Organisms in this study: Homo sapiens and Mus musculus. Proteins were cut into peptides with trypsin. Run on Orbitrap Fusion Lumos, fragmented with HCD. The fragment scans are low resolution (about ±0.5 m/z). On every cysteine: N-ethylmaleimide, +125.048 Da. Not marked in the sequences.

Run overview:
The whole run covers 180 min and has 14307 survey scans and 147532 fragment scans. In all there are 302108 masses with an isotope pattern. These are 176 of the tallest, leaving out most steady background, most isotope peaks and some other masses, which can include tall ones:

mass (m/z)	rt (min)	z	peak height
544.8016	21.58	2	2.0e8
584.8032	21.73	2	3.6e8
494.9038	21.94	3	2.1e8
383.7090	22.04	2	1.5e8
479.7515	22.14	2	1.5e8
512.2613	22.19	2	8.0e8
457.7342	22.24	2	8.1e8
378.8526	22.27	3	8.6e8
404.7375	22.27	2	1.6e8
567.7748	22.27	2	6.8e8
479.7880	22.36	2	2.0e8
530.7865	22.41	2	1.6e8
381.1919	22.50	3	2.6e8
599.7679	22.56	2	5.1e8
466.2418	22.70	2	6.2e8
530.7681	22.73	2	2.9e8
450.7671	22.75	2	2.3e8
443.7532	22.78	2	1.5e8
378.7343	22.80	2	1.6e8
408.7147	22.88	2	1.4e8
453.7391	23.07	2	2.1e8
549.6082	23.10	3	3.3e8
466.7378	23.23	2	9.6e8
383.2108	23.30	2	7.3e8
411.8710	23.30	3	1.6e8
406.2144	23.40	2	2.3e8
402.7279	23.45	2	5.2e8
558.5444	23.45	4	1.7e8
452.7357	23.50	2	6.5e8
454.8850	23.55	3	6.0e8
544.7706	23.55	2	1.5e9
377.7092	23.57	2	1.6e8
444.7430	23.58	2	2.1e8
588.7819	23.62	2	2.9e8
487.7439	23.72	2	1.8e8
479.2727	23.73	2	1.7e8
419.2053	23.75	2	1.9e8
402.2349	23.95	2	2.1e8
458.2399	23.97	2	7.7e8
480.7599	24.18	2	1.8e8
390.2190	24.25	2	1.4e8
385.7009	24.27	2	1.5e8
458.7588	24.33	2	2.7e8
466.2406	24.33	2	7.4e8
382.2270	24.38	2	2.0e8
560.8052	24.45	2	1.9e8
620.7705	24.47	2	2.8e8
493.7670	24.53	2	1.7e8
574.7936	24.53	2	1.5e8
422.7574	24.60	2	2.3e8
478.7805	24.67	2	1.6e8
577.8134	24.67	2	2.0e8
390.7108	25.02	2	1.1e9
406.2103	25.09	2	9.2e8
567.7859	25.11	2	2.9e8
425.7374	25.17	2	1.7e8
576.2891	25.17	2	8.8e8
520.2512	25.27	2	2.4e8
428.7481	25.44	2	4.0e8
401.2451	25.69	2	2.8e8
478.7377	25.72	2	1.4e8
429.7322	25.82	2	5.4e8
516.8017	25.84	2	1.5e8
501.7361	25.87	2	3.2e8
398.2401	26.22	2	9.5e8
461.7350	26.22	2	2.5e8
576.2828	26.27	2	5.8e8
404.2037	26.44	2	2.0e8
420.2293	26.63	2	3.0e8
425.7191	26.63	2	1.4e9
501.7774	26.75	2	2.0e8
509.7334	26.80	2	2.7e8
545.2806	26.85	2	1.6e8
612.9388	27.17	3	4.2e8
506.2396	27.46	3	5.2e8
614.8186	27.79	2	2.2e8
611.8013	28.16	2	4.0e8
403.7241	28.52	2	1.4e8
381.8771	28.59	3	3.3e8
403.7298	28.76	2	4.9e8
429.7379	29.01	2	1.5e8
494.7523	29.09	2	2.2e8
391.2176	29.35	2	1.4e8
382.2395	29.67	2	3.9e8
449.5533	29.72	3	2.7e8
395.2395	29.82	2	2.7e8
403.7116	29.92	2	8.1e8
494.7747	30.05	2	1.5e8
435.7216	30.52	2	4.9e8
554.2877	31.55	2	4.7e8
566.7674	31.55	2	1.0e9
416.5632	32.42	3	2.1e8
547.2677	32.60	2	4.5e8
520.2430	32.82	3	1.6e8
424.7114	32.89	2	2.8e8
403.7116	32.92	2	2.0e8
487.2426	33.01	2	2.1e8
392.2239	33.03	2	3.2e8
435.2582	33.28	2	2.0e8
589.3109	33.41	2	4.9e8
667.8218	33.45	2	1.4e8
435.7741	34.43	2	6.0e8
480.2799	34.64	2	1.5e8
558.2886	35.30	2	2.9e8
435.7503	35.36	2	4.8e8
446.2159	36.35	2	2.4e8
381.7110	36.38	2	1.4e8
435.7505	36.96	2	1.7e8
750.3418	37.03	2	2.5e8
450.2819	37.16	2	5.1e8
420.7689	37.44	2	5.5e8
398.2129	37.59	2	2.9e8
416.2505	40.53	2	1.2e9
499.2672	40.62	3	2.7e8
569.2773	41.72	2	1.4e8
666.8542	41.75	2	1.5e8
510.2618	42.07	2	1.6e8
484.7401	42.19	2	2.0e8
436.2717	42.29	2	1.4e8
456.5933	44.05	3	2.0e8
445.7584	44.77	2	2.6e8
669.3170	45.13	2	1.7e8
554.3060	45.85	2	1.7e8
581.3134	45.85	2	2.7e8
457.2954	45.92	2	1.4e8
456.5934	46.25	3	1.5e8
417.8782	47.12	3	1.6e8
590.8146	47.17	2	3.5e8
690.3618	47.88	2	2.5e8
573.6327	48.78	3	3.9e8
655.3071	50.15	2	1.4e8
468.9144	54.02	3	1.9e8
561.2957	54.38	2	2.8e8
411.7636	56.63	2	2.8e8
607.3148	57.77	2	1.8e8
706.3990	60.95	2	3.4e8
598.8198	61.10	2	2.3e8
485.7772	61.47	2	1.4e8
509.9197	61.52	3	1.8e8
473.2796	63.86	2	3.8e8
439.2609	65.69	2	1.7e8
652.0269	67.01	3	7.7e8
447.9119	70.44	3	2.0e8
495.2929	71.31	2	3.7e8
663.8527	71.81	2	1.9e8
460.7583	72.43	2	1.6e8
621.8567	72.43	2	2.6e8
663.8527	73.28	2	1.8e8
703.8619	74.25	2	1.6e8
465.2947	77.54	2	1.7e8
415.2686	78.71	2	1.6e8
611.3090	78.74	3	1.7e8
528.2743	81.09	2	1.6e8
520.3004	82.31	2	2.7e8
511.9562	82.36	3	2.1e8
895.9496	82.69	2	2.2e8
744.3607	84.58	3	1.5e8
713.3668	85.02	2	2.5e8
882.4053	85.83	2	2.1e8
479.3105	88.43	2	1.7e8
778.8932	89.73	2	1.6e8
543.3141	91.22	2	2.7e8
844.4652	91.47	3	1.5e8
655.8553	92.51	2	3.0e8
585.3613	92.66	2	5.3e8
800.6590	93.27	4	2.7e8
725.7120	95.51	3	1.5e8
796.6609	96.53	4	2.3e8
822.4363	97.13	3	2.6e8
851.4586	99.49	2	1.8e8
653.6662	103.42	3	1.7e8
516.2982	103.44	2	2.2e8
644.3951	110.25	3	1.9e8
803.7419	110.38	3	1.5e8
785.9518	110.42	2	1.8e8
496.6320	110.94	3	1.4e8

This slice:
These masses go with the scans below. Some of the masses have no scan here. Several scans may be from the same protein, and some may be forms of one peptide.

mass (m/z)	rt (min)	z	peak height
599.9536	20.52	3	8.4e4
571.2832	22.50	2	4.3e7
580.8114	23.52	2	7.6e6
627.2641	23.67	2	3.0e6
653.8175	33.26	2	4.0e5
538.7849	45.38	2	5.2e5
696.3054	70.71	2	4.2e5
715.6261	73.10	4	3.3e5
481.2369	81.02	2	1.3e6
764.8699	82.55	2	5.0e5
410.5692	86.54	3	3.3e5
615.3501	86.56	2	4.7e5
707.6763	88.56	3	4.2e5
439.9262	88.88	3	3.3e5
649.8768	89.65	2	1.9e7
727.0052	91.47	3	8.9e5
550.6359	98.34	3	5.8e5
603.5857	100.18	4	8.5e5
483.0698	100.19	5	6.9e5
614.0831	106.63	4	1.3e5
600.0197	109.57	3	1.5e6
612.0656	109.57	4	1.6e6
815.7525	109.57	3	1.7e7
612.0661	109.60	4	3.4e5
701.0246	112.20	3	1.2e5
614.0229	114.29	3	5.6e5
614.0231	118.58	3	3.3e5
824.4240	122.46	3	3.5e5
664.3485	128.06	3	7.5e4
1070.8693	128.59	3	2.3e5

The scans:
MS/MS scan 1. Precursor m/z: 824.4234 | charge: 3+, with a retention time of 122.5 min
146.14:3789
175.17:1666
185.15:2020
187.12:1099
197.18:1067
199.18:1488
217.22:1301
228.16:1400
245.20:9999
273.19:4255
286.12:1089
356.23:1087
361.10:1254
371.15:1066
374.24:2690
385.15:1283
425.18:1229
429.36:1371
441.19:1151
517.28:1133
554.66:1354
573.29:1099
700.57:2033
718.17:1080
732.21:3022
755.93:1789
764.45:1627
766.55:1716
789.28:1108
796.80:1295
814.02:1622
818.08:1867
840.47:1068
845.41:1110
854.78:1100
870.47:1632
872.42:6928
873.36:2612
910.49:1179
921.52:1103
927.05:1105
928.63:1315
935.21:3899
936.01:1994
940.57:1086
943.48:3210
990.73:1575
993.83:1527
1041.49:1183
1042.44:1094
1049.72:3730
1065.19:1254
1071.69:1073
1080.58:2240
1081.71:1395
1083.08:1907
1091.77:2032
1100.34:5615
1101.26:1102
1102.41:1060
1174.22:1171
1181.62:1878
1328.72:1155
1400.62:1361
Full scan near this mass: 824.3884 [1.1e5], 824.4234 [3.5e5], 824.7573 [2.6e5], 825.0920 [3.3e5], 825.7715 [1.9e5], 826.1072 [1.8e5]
Fragment matches:
175.17: y1
245.20: a2
273.19: b2
356.23: b3-H2O
361.10: y3
374.24: b3
700.57: y13²⁺
732.21: b6
764.45: y14²⁺
814.02: y15²⁺
845.41: b7
870.47: y16²⁺
872.42: y8
873.36: y8 iso1
935.21: y17²⁺ or b17²⁺
943.48: y9
1049.72: y19²⁺
1080.58: y10
1081.71: y10 iso1
1091.77: b20²⁺
1100.34: y20²⁺
1181.62: y11
1328.72: y12
Potential peptides:
- [Delta:H(2)C(2)]-VFTTQELVQAFTHAPATLEADR (confidence 85%)
- another sequence or form (confidence 15%)

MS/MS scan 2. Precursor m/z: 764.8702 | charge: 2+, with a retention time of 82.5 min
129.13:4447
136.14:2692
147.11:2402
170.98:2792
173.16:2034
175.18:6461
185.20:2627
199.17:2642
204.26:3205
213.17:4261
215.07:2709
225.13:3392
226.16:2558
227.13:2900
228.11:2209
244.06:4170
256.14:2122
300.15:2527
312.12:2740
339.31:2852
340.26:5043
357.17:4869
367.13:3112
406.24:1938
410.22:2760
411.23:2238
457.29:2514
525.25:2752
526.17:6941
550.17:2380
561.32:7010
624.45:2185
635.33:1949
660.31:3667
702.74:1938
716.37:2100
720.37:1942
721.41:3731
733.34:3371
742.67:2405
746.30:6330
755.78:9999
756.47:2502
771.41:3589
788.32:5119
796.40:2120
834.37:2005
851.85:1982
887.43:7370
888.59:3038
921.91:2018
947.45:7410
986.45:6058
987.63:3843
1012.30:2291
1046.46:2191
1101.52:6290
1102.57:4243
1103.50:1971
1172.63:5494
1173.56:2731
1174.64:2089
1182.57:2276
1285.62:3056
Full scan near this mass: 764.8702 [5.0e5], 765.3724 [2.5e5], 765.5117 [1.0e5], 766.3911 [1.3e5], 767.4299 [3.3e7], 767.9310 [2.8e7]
Fragment matches:
129.13: y1-H2O
147.11: y1
204.26: y2
227.13: b2-NH3
244.06: b2
357.17: b3
410.22: b4-H2O
525.25: b5-H2O
526.17: b5-NH3
561.32: y4
660.31: y5
755.78: parent-H2O²⁺
788.32: y6
887.43: y7
888.59: y7 iso1
986.45: y8
987.63: y8 iso1
1101.52: y9
1102.57: y9 iso1
1172.63: y10
1173.56: y10 iso1
1285.62: y11
Potential peptides:
- QDLADVVQVCEGK (confidence 99%)

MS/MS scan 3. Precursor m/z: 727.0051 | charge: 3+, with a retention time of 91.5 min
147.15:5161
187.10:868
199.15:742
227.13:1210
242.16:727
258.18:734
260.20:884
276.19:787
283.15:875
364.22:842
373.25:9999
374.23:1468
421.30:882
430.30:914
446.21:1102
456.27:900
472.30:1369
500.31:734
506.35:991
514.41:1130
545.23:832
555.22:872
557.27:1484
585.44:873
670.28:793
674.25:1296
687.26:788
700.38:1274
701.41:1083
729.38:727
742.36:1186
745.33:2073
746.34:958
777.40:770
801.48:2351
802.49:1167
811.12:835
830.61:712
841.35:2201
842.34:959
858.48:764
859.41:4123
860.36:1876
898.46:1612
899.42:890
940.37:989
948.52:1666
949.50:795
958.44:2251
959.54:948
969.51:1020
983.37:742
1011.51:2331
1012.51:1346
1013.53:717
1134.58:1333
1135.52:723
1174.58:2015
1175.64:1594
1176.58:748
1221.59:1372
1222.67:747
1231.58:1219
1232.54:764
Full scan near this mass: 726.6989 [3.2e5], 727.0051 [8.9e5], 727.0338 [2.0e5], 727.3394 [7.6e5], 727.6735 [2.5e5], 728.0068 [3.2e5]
Fragment matches:
147.15: y1
187.10: y3²⁺
258.18: y2-H2O
276.19: y2
373.25: y3
374.23: y3 iso1
430.30: b7²⁺
446.21: a3
456.27: b3-H2O
472.30: y4
514.41: b9-H2O²⁺
545.23: a4
555.22: b4-H2O
585.44: y5
670.28: b5-H2O
700.38: y6
745.33: b6
801.48: y7
802.49: y7 iso1
841.35: b7-H2O
859.41: b7
860.36: b7 iso1
940.37: b8-H2O
948.52: y8
949.50: y8 iso1
958.44: b8
959.54: b8 iso1
1134.58: y10
1135.52: y10 iso1
1221.59: y11
1222.67: y11 iso1
1231.58: b11
1232.54: b11 iso1
Potential peptides:
- [Acetyl]-FHM[Oxidation]VDGNVSGEFTDLVPEK (confidence 80%)
- another sequence or form (confidence 20%)

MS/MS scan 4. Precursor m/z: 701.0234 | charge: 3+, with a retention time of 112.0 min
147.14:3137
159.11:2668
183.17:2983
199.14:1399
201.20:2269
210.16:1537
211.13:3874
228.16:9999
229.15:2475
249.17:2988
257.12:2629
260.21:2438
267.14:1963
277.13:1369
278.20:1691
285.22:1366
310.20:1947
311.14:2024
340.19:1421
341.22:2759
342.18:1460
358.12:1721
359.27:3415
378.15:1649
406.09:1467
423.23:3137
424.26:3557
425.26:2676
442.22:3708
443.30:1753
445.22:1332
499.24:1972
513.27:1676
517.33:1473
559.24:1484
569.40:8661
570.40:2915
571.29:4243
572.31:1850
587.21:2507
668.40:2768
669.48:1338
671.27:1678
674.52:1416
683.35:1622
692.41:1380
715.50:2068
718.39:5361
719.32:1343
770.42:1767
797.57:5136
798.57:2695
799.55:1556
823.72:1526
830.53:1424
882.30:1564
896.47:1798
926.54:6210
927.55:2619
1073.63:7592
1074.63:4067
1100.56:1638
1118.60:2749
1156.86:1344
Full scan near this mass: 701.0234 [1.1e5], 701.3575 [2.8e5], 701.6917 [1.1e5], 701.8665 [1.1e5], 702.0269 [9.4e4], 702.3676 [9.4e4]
Fragment matches:
147.14: y1
210.16: b2-H2O
228.16: b2
260.21: y2
285.22: y5²⁺
341.22: b3
359.27: y3
424.26: b4-H2O
442.22: b4
569.40: y5
570.40: y5 iso1
571.29: b5-H2O
668.40: y6
669.48: y6 iso1
692.41: y11²⁺
718.39: b6
719.32: b6 iso1
797.57: y7
798.57: y7 iso1
830.53: y13²⁺
926.54: y8
927.55: y8 iso1
1073.63: y9
1074.63: y9 iso1
Potential peptides:
- [Acetyl]-ANITFEYM[Oxidation]FEEVPIVIK (confidence 85%)
- another sequence or form (confidence 15%)

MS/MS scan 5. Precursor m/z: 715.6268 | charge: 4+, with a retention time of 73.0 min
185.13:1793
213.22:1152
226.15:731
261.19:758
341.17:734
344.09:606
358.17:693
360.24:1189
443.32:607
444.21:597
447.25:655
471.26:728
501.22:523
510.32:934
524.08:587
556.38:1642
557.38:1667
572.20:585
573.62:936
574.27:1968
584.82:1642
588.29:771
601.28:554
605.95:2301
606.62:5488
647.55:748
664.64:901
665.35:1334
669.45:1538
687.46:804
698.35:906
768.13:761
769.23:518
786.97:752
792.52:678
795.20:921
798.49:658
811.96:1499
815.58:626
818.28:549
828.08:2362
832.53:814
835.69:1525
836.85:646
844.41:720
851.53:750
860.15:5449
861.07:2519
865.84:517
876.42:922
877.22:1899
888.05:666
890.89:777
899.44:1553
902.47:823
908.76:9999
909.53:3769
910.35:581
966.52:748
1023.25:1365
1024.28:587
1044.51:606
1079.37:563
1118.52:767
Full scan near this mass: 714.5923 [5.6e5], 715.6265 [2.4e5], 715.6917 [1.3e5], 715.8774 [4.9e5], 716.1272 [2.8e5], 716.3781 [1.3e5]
Fragment matches:
185.13: a2
213.22: b2
360.24: b3
556.38: b5-H2O
574.27: b5
664.64: y5
669.45: b6-H2O
687.46: b6
768.13: y13²⁺
792.52: y6
798.49: b7-NH3
815.58: b7
860.15: y15²⁺
908.76: y16²⁺
1023.25: y18²⁺
1044.51: b9
Potential peptides:
- VLM[Oxidation]LTLQNDPPSLETGVQDKEM[Oxidation]LKK (confidence 90%)

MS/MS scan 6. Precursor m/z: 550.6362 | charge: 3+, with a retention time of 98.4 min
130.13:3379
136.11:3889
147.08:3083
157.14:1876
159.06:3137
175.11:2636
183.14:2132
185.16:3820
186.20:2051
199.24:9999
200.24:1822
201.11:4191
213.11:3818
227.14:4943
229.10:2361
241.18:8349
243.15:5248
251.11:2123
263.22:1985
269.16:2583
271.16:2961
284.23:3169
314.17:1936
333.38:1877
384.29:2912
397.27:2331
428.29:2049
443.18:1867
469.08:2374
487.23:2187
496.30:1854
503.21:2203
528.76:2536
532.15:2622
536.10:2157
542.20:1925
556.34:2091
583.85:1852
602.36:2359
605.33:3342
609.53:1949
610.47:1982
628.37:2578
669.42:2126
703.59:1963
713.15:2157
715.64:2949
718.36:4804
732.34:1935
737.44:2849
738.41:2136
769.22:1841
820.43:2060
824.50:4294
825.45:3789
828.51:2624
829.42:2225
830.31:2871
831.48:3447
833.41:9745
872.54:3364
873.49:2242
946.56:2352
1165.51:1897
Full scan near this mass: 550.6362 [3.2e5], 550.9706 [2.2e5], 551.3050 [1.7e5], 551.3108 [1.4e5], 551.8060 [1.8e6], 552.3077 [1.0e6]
Fragment matches:
147.08: y1
199.24: a2 or y3²⁺
227.14: b2
284.23: y2
397.27: y3
496.30: y4
713.15: b5
737.44: y6
769.22: y12²⁺
824.50: y7
1165.51: y9
Potential peptides:
- LIEECISQIVLHK (confidence 99%)

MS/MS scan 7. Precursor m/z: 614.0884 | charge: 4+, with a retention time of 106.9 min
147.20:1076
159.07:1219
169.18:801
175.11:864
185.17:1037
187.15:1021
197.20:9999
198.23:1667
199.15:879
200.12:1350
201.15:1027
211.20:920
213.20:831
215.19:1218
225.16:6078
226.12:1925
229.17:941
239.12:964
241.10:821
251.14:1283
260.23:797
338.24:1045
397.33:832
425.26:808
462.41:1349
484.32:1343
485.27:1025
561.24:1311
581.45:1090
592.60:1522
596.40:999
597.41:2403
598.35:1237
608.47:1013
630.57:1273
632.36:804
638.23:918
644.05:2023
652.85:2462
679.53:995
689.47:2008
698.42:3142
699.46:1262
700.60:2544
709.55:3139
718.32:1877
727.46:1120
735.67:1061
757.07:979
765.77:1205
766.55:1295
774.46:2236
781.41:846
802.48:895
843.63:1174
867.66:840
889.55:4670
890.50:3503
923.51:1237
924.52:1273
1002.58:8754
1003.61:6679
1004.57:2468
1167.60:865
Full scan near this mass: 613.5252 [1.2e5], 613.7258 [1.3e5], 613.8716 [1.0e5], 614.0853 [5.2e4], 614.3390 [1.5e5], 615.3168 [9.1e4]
Fragment matches:
147.20: y1
159.07: imm W
229.17: a2
260.23: y2
397.33: y3
462.41: y8²⁺
484.32: y4
596.40: b5
597.41: y5
598.35: y5 iso1
644.05: y11²⁺ or b11-H2O²⁺
652.85: b11²⁺
698.42: y6
699.46: y6 iso1
700.60: y12²⁺ or b12-H2O²⁺
709.55: b12²⁺
757.07: b13-H2O²⁺
923.51: y8
1167.60: b10
Potential peptides:
- [Acetyl]-TLHTTASNWLHLIPQTLSHLK (confidence 50%)
- another sequence or form (confidence 50%)

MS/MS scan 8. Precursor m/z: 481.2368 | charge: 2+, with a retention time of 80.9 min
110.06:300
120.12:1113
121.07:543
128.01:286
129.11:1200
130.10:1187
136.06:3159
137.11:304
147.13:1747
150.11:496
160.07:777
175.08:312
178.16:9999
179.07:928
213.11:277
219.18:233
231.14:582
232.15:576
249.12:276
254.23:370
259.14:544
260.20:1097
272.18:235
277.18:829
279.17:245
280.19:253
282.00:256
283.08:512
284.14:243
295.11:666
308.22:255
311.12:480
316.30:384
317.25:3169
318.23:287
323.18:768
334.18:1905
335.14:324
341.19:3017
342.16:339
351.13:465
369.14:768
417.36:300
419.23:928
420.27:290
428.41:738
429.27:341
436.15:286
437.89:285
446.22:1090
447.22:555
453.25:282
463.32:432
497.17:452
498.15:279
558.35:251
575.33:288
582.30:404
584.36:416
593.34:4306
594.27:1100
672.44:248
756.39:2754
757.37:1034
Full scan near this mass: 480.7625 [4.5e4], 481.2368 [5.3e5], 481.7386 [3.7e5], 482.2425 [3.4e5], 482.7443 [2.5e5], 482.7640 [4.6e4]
Fragment matches:
120.12: imm F
129.11: y1-H2O
136.06: imm Y
147.13: y1
178.16: a1
260.20: y2
317.25: y3
341.19: a2
351.13: b2-H2O
369.14: b2
446.22: y4
575.33: y5-H2O
593.34: y5
594.27: y5 iso1
756.39: y6
757.37: y6 iso1
Potential peptides:
- [Acetyl]-YYFEGIK (confidence 85%)
- another sequence or form (confidence 15%)

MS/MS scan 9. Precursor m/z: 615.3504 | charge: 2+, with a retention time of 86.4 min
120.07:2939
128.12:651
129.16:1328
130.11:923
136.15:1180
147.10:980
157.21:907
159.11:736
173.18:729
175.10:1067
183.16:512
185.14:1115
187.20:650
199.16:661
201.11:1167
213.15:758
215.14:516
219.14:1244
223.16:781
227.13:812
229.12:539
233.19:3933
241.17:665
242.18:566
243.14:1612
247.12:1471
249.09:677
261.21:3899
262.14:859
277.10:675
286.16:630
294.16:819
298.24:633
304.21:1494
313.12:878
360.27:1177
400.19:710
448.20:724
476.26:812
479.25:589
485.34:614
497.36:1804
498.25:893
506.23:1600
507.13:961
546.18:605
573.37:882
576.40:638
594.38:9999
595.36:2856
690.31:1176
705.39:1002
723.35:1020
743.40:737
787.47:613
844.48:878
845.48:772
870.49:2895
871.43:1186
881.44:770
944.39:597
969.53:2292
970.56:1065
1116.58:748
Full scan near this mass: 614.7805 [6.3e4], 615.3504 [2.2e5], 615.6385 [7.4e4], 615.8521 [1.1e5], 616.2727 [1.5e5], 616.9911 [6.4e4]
Fragment matches:
120.07: imm F
129.16: y1-H2O
147.10: y1
229.12: y2-NH3
233.19: a2
243.14: b2-H2O
249.09: y5²⁺
261.21: b2
286.16: y3-NH3
360.27: b3
400.19: y4
485.34: y9²⁺
497.36: y5
576.40: y6-H2O
594.38: y6
595.36: y6 iso1
705.39: y7-H2O or a6
723.35: y7
870.49: y8
871.43: y8 iso1
969.53: y9
970.56: y9 iso1
1116.58: y10
Potential peptides:
- IFVFEPPPGVK (confidence 99%)

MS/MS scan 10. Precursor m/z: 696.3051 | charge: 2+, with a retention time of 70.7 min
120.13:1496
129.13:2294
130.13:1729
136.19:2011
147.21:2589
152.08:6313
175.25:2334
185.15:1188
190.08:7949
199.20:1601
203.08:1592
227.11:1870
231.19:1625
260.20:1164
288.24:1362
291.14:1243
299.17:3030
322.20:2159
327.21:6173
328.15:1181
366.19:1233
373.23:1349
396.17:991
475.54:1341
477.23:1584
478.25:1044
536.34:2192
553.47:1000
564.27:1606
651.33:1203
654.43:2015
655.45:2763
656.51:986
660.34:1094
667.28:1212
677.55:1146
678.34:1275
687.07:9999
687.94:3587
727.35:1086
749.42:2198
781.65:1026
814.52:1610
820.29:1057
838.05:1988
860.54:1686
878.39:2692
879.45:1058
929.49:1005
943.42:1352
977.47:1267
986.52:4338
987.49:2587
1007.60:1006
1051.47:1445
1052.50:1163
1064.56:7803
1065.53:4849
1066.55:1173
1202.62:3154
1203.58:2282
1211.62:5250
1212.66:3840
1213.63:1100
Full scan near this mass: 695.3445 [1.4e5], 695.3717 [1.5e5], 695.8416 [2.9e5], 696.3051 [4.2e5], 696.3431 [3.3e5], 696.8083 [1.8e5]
Fragment matches:
129.13: y1-H2O
136.19: imm Y
147.21: y1
190.08: b1
260.20: y2
291.14: b2
373.23: y3
536.34: y4
651.33: y5
687.07: parent-H2O²⁺
814.52: y6
929.49: y7
986.52: y8
987.49: y8 iso1
1202.62: y10
1203.58: y10 iso1
Potential peptides:
- [Acetyl]-M[Oxidation]TDGDYDYLIK (confidence 99%)

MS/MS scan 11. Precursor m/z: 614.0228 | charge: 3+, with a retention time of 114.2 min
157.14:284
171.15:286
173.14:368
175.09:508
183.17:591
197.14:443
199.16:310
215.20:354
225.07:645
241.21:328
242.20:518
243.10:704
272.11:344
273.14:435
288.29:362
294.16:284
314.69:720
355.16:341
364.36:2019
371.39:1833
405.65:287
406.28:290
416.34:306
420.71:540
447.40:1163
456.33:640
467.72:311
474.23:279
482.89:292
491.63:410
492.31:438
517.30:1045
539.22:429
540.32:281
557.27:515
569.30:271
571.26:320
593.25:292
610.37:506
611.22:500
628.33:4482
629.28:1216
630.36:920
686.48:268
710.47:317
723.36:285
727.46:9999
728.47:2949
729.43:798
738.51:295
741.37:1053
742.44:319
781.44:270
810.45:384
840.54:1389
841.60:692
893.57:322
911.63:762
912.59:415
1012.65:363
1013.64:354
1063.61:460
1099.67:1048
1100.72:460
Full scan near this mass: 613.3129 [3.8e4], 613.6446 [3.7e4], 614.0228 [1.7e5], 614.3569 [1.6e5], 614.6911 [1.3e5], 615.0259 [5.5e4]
Fragment matches:
157.14: y1-H2O
175.09: y1
215.20: a2
225.07: b2-H2O
243.10: b2
288.29: y2
364.36: y6²⁺
371.39: b7²⁺
416.34: y3
447.40: y8-H2O²⁺
517.30: y4
610.37: b6-H2O
628.33: b6
629.28: b6 iso1
630.36: y5
723.36: b7-H2O
727.46: y6
728.47: y6 iso1
741.37: b7
742.44: b7 iso1
810.45: b8-H2O
840.54: y7
841.60: y7 iso1
893.57: y8-H2O
911.63: y8
912.59: y8 iso1
1012.65: y9
1099.67: y10
1100.72: y10 iso1
Potential peptides:
- [Acetyl]-LSLSNAISTALPLTQLR (confidence 85%)
- another sequence or form (confidence 15%)

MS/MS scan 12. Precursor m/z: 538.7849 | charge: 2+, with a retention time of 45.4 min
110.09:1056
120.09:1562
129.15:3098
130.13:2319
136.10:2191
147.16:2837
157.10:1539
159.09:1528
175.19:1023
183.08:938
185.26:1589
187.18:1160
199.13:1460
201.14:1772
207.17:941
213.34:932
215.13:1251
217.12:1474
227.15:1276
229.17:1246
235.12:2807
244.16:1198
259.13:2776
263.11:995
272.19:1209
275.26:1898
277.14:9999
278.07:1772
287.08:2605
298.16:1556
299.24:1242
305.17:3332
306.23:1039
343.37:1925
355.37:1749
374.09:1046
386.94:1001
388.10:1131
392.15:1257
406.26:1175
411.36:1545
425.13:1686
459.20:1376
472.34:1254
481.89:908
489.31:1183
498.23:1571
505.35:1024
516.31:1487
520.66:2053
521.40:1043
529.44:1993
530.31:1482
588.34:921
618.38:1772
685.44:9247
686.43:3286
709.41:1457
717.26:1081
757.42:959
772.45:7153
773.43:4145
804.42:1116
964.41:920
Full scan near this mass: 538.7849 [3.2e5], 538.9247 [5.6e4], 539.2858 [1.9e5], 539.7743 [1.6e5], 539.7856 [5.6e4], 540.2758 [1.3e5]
Fragment matches:
120.09: imm F
129.15: y1-H2O
147.16: y1
275.26: y2
277.14: a2
287.08: b2-H2O
305.17: b2
343.37: y6²⁺
374.09: b3-H2O
386.94: y7²⁺
392.15: b3
489.31: b4
588.34: y5
618.38: b5
685.44: y6
686.43: y6 iso1
772.45: y7
773.43: y7 iso1
Potential peptides:
- [Acetyl]-DFSPEALKK (confidence 75%)
- another sequence or form (confidence 25%)

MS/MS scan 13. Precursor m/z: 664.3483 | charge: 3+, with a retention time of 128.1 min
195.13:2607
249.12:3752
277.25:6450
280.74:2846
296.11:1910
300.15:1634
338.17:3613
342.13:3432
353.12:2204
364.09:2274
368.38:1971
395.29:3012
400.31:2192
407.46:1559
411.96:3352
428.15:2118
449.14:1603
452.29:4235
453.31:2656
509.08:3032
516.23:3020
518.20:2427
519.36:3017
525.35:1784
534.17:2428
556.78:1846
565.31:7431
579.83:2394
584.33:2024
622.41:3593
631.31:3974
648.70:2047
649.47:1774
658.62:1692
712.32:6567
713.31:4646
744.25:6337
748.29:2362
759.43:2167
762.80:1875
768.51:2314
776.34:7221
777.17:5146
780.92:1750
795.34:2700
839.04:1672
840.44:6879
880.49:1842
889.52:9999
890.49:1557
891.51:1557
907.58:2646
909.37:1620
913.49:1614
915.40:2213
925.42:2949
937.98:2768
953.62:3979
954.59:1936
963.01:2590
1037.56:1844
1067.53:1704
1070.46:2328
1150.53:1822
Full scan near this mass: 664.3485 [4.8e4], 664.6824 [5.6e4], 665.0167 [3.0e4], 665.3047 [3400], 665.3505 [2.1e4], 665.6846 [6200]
Fragment matches:
249.12: a2
277.25: b2
338.17: y2
452.29: y3
565.31: y4
712.32: y5
744.25: y12²⁺
840.44: y6
925.42: b8
953.62: y7
954.59: y7 iso1
Potential peptides:
- YLLDGISYLLQM[Oxidation]LNYR (confidence 99%)

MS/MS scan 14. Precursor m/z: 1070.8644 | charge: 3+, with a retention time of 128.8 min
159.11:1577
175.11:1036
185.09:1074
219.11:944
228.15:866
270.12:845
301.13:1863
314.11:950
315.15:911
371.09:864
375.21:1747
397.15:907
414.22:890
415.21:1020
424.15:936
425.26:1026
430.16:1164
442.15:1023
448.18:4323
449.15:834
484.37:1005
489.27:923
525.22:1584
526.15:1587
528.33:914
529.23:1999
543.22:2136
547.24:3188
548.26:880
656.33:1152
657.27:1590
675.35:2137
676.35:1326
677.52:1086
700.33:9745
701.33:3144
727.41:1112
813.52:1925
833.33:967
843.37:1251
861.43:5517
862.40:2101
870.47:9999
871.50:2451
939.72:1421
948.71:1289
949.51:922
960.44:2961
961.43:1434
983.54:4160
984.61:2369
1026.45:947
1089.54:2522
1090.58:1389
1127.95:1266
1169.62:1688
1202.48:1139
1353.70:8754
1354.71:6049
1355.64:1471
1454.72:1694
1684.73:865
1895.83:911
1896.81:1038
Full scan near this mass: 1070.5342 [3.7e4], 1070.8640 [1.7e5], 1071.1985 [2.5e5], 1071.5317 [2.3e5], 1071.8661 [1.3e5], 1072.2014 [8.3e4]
Fragment matches:
159.11: imm W
175.11: y1
301.13: b2
375.21: y3
430.16: b3-H2O
448.18: b3
449.15: b3 iso1
489.27: y4
529.23: b4-H2O
547.24: b4
548.26: b4 iso1
657.27: b5-H2O
675.35: b5
700.33: y6
701.33: y6 iso1
813.52: y7
843.37: b6-H2O
861.43: b6
862.40: b6 iso1
870.47: y8
871.50: y8 iso1
939.72: y17-H2O²⁺
948.71: y17²⁺
960.44: b7
961.43: b7 iso1
983.54: y9
984.61: y9 iso1
1089.54: b8
1090.58: b8 iso1
1169.62: y10
1202.48: b9
1353.70: y12
1354.71: y12 iso1
1454.72: y13
1895.83: y17
1896.81: y17 iso1
Potential peptides:
- [Acetyl]-EEFVQWVELLPDTQTPSWLGLPNNAER (confidence 85%)
- another sequence or form (confidence 15%)

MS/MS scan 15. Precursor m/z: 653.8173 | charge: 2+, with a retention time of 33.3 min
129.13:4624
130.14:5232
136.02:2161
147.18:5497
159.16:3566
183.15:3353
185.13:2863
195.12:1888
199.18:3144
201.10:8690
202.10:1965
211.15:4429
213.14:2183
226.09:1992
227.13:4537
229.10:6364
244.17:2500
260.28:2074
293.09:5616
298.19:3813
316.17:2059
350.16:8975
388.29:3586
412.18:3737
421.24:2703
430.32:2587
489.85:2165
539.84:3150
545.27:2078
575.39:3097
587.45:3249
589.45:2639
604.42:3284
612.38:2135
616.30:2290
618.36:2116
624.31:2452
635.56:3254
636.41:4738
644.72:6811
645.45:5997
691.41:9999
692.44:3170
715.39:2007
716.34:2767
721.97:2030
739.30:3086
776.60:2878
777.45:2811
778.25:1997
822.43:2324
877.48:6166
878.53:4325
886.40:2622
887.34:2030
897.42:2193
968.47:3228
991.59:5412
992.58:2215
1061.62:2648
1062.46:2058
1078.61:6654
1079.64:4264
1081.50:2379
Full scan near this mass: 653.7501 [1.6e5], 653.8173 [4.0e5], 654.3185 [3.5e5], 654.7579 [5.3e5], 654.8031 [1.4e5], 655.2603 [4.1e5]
Fragment matches:
129.13: y1-H2O
130.14: a1
147.18: y1
159.16: imm W
201.10: a2
211.15: b2-H2O
229.10: b2
260.28: y2
298.19: b3-H2O
316.17: b3
388.29: y3
412.18: b4-H2O
430.32: b4 or y7-H2O²⁺
539.84: y9²⁺
575.39: y10²⁺
604.42: y5
616.30: b5
644.72: parent-H2O²⁺
691.41: y6
692.44: y6 iso1
877.48: y7
878.53: y7 iso1
991.59: y8
992.58: y8 iso1
1061.62: y9-NH3
1062.46: y9-NH3 iso1
1078.61: y9
1079.64: y9 iso1
Potential peptides:
- [Acetyl]-DASNWSTDKLK (confidence 90%)

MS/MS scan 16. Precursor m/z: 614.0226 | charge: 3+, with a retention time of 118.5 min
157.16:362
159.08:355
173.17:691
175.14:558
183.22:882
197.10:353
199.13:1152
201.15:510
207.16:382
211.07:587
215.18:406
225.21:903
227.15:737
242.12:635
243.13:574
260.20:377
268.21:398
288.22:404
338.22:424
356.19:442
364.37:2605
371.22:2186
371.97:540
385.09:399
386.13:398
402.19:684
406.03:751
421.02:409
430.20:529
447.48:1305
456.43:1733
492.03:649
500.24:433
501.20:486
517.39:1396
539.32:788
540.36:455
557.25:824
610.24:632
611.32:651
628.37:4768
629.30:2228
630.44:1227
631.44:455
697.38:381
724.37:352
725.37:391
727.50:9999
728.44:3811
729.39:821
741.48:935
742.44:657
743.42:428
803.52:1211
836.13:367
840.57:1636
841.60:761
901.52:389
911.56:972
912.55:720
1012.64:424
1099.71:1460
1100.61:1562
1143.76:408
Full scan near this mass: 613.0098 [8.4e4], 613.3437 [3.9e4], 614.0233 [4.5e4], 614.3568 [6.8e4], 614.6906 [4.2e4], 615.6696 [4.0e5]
Same precursor as scan 11, but 4 min later. Shared peaks include that scan's y2, y4, y5, y6, y6²⁺, y7, y9 and y10.
Fragment matches:
157.16: y1-H2O
175.14: y1
215.18: a2
225.21: b2-H2O
288.22: y2
338.22: b3-H2O
356.19: b3
364.37: y6²⁺
371.22: b7²⁺
447.48: y8-H2O²⁺
456.43: y8²⁺ or b9-H2O²⁺
517.39: y4
539.32: b5-H2O
557.25: b5
611.32: b6-NH3
628.37: b6
629.30: b6 iso1
630.44: y5
631.44: y5 iso1
727.50: y6
728.44: y6 iso1
741.48: b7
840.57: y7
841.60: y7 iso1
911.56: y8 or b9-H2O
1012.64: y9
1099.71: y10
Potential peptides:
- [Acetyl]-LSLSNAISTALPLTQLR (confidence 75%)
- another sequence or form (confidence 25%)

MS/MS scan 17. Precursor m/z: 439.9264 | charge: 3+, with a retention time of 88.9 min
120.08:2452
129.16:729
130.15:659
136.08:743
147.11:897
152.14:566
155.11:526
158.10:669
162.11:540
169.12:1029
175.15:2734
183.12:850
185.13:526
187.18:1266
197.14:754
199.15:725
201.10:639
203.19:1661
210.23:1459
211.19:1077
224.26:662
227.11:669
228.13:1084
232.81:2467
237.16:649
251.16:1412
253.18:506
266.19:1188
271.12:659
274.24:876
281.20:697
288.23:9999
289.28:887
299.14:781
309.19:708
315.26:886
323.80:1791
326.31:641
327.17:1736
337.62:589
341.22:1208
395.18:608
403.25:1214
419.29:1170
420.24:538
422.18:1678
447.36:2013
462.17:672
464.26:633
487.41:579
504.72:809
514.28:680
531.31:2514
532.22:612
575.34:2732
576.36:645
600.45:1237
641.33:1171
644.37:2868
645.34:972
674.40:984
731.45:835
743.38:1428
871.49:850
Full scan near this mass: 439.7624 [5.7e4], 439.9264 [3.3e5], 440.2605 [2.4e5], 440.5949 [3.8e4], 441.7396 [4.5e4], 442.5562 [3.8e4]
Fragment matches:
158.10: y1-NH3
169.12: a2
175.15: y1
197.14: b2
224.26: b4²⁺
266.19: y4²⁺
288.23: y2
403.25: y3
419.29: a4
447.36: b4
504.72: y8²⁺
514.28: y4-NH3
531.31: y4
532.22: y4 iso1
575.34: b5
576.36: b5 iso1
644.37: y5
645.34: y5 iso1
674.40: b6
743.38: y6
871.49: y7
Potential peptides:
- [Delta:H(2)C(2)]-LGLHQVLQDLR (confidence 85%)
- another sequence or form (confidence 15%)

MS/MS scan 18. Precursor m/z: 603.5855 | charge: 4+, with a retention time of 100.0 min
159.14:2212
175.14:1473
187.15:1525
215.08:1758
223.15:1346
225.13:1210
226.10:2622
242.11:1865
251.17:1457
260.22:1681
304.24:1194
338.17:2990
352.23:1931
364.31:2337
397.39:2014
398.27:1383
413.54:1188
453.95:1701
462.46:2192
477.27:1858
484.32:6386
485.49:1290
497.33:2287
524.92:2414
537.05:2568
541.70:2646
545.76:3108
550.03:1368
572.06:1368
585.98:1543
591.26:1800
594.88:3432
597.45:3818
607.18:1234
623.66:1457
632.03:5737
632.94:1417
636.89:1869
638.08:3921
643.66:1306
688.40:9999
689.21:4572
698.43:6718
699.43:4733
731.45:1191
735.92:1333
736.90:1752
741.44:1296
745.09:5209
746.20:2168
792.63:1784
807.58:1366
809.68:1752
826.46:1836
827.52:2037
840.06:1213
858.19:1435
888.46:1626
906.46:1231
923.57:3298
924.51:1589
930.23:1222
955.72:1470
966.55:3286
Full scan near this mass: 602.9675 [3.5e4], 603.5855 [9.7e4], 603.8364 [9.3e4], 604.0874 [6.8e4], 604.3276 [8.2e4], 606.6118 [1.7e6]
Fragment matches:
159.14: imm W
187.15: a2
215.08: b2
260.22: y2
352.23: b3
397.39: y3
462.46: y8²⁺
484.32: y4
485.49: y4 iso1
597.45: y5
632.03: b11²⁺
688.40: b12²⁺
698.43: y6
745.09: b13²⁺
826.46: b8 or y7
923.57: y8
924.51: y8 iso1
955.72: b17-H2O²⁺
Potential peptides:
- TLHTTASNWLHLIPQTLSHLK (confidence 99%)

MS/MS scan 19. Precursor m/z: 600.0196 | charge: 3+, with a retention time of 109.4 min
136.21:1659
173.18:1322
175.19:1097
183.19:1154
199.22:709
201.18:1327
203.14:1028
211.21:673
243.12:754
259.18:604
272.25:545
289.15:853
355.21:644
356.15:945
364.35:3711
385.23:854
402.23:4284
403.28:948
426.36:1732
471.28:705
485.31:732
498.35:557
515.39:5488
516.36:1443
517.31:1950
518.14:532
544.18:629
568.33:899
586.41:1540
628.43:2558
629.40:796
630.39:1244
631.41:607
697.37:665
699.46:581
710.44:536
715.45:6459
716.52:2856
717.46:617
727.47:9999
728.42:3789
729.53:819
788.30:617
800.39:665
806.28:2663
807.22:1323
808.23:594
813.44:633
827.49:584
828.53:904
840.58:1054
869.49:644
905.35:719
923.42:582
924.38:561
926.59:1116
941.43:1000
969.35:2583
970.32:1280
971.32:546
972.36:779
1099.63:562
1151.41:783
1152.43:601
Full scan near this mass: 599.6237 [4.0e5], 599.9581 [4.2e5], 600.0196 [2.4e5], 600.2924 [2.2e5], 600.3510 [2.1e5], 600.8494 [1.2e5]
Relative to scan 11, this peptide measures about 42.01 Da lighter. Shared peaks include that scan's y1, y4, y5, y6, y6²⁺, y7 and y10. Moved by the same mass: that scan's b2 to 201.18, b6 to 586.41.
Fragment matches:
173.18: a2
175.19: y1
183.19: b2-H2O
201.18: b2
259.18: y4²⁺
364.35: y6²⁺
515.39: b5
516.36: b5 iso1
517.31: y4
518.14: y4 iso1
568.33: b6-H2O
586.41: b6
630.39: y5
631.41: y5 iso1
710.44: y6-NH3
727.47: y6
728.42: y6 iso1
840.58: y7
869.49: b9-H2O
1099.63: y10
Potential peptides:
- LSLSNAISTALPLTQLR (confidence 99%)

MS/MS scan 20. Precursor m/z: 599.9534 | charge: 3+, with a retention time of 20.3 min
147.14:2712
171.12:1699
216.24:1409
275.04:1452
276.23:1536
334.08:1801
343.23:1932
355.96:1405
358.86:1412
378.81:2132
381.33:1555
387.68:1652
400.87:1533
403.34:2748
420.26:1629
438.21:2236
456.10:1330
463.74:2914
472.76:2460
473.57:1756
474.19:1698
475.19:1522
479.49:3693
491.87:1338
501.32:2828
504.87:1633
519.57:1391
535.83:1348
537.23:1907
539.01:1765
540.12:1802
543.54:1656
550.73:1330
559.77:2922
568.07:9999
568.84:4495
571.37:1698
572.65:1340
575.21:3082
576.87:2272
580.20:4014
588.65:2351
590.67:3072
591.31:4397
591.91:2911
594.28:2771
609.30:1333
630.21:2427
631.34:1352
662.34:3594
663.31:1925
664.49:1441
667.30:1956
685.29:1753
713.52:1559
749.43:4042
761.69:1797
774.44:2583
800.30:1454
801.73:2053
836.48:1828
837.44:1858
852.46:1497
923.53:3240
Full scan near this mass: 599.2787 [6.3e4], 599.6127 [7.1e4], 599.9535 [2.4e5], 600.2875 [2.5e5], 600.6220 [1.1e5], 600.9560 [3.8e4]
Fragment matches:
147.14: y1
171.12: b1
387.68: b8²⁺
403.34: y5
438.21: b9²⁺
474.19: y6
575.21: y7
594.28: parent-H2O³⁺
662.34: y8
663.31: y8 iso1
749.43: y9
774.44: b8
836.48: y10
923.53: y11
Potential peptides:
- [Acetyl]-KEGTGSTATSSSSTAGAAGK (confidence 85%)
- another sequence or form (confidence 15%)

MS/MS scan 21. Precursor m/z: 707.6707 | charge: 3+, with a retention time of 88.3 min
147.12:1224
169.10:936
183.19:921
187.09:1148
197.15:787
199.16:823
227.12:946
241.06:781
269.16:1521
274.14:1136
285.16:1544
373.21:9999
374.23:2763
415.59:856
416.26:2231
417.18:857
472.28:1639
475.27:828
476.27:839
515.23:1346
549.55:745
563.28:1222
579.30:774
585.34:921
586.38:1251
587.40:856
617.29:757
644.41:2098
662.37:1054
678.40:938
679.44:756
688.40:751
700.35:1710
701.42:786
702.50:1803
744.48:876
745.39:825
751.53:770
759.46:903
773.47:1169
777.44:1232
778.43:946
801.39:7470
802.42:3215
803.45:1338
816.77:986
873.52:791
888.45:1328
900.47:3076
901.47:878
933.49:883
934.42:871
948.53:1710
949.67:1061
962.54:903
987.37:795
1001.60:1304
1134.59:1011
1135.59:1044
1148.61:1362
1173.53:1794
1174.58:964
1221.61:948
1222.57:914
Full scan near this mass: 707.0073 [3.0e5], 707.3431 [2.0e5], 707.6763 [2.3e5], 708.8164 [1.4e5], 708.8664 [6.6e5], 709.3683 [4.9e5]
Fragment matches:
147.12: y1
187.09: y3²⁺
285.16: b2
373.21: y3
374.23: y3 iso1
416.26: b3
417.18: b3 iso1
472.28: y4
515.23: b4
585.34: y5
700.35: y6
701.42: y6 iso1
702.50: b13-H2O²⁺
801.39: b7 or y7
900.47: b8
901.47: b8 iso1
948.53: y8
949.67: y8 iso1
1134.59: y10
1173.53: b11
1174.58: b11 iso1
1221.61: y11
1222.57: y11 iso1
Potential peptides:
- FHMVDGNVSGEFTDLVPEK (confidence 99%)

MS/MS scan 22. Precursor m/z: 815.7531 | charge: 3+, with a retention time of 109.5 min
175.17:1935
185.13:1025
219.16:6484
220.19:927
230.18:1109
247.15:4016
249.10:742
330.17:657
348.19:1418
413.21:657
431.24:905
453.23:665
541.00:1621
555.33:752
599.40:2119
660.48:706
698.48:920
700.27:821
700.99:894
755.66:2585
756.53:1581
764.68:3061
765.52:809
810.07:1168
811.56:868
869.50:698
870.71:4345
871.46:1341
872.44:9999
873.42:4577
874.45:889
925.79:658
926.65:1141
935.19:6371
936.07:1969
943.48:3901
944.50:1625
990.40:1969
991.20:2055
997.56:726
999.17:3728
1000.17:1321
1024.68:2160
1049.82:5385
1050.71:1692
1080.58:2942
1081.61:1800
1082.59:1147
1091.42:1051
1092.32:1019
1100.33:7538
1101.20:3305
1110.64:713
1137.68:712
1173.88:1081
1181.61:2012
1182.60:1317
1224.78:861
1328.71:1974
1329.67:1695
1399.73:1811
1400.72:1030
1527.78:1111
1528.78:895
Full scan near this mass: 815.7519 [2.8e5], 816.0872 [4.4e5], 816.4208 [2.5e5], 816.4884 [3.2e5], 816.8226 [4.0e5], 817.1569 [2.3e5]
Compared with scan 1, the neutral mass is about 26.01 Da lighter. Shared peaks include scan 1's y9, y10, y11, y12, y14²⁺, y16²⁺, y19²⁺ and y20²⁺. Moved by the same mass: that scan's b2 to 247.15, b3 to 348.19.
Fragment matches:
175.17: y1
219.16: a2
247.15: b2
330.17: b3-H2O
348.19: b3
431.24: b4-H2O
541.00: y10²⁺
700.27: y13²⁺ or y19³⁺
764.68: y14²⁺
810.07: parent-H2O³⁺
870.71: y16²⁺
871.46: b16²⁺
872.44: y8
873.42: y8 iso1
935.19: y17²⁺
943.48: y9
944.50: y9 iso1
999.17: y18²⁺
1049.82: y19²⁺
1080.58: y10
1081.61: y10 iso1
1100.33: y20²⁺
1173.88: y21²⁺
1181.61: y11
1182.60: y11 iso1
1328.71: y12
1329.67: y12 iso1
1399.73: y13
1400.72: y13 iso1
1527.78: y14
1528.78: y14 iso1
Potential peptides:
- VFTTQELVQAFTHAPATLEADR (confidence 99%)

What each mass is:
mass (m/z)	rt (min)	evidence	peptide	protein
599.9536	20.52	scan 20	[Acetyl]-KEGTGSTATSSSSTAGAAGK	EIF3H
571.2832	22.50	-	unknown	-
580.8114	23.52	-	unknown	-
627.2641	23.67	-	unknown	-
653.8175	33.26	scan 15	[Acetyl]-DASNWSTDKLK	AHSA1
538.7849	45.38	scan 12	[Acetyl]-DFSPEALKK (uncertain)	EIF3H, if the peptide is right
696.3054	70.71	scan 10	[Acetyl]-M[Oxidation]TDGDYDYLIK	RAB27B
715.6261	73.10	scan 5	VLM[Oxidation]LTLQNDPPSLETGVQDKEM[Oxidation]LKK	OXSR1
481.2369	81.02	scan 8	[Acetyl]-YYFEGIK	AHSA1
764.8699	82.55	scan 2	QDLADVVQVCEGK	DYNC1H1
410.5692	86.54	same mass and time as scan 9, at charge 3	IFVFEPPPGVK	DYNC1H1
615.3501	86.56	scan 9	IFVFEPPPGVK	DYNC1H1
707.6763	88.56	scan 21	FHMVDGNVSGEFTDLVPEK	AHSA1
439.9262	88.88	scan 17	[Delta:H(2)C(2)]-LGLHQVLQDLR	DIAPH1
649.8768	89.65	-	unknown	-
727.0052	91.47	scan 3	[Acetyl]-FHM[Oxidation]VDGNVSGEFTDLVPEK (uncertain)	AHSA1, if the peptide is right
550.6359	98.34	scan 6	LIEECISQIVLHK	DIAPH1
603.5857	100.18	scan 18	TLHTTASNWLHLIPQTLSHLK	DYNC1H1
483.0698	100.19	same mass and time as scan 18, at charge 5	TLHTTASNWLHLIPQTLSHLK	DYNC1H1
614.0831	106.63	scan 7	[Acetyl]-TLHTTASNWLHLIPQTLSHLK (uncertain)	DYNC1H1, if the peptide is right
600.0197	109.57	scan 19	LSLSNAISTALPLTQLR	DYNC1H1
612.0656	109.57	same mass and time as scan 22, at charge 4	VFTTQELVQAFTHAPATLEADR	AHSA1
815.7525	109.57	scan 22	VFTTQELVQAFTHAPATLEADR	AHSA1
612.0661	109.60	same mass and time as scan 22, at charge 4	VFTTQELVQAFTHAPATLEADR	AHSA1
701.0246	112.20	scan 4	[Acetyl]-ANITFEYM[Oxidation]FEEVPIVIK	EIF3H
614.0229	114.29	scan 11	[Acetyl]-LSLSNAISTALPLTQLR	DYNC1H1
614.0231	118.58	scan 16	[Acetyl]-LSLSNAISTALPLTQLR (uncertain)	DYNC1H1, if the peptide is right
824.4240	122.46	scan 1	[Delta:H(2)C(2)]-VFTTQELVQAFTHAPATLEADR	AHSA1
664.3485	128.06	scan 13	YLLDGISYLLQM[Oxidation]LNYR	RIMOC1
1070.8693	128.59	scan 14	[Acetyl]-EEFVQWVELLPDTQTPSWLGLPNNAER	DYNC1H1

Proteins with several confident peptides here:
- Scans 1, 8, 15, 21 and 22: 4 peptides of Activator of 90 kDa heat shock protein ATPase homolog 1 (AHSA1, O95433, Homo sapiens). These scans cover residues 31-41, 225-246, 250-268 and 322-328 of its 338 residues. Scan 3 may belong here too.
- Scans 2, 9, 11, 14, 18 and 19: 5 peptides of Cytoplasmic dynein 1 heavy chain 1 (DYNC1H1, Q14204, Homo sapiens). These scans cover residues 4144-4154, 4303-4329, 4379-4399, 4429-4441 and 4575-4591 of its 4646 residues. Scans 7 and 16 may belong here too.
- Scans 4 and 20: 2 peptides of Eukaryotic translation initiation factor 3 subunit H (EIF3H, O15372, Homo sapiens). These scans cover residues 5-24 and 190-206 of its 352 residues. Scan 12 may belong here too.
- Scans 6 and 17: 2 peptides of Protein diaphanous homolog 1 (DIAPH1, O60610, Homo sapiens). These scans cover residues 341-351 and 433-445 of its 1272 residues.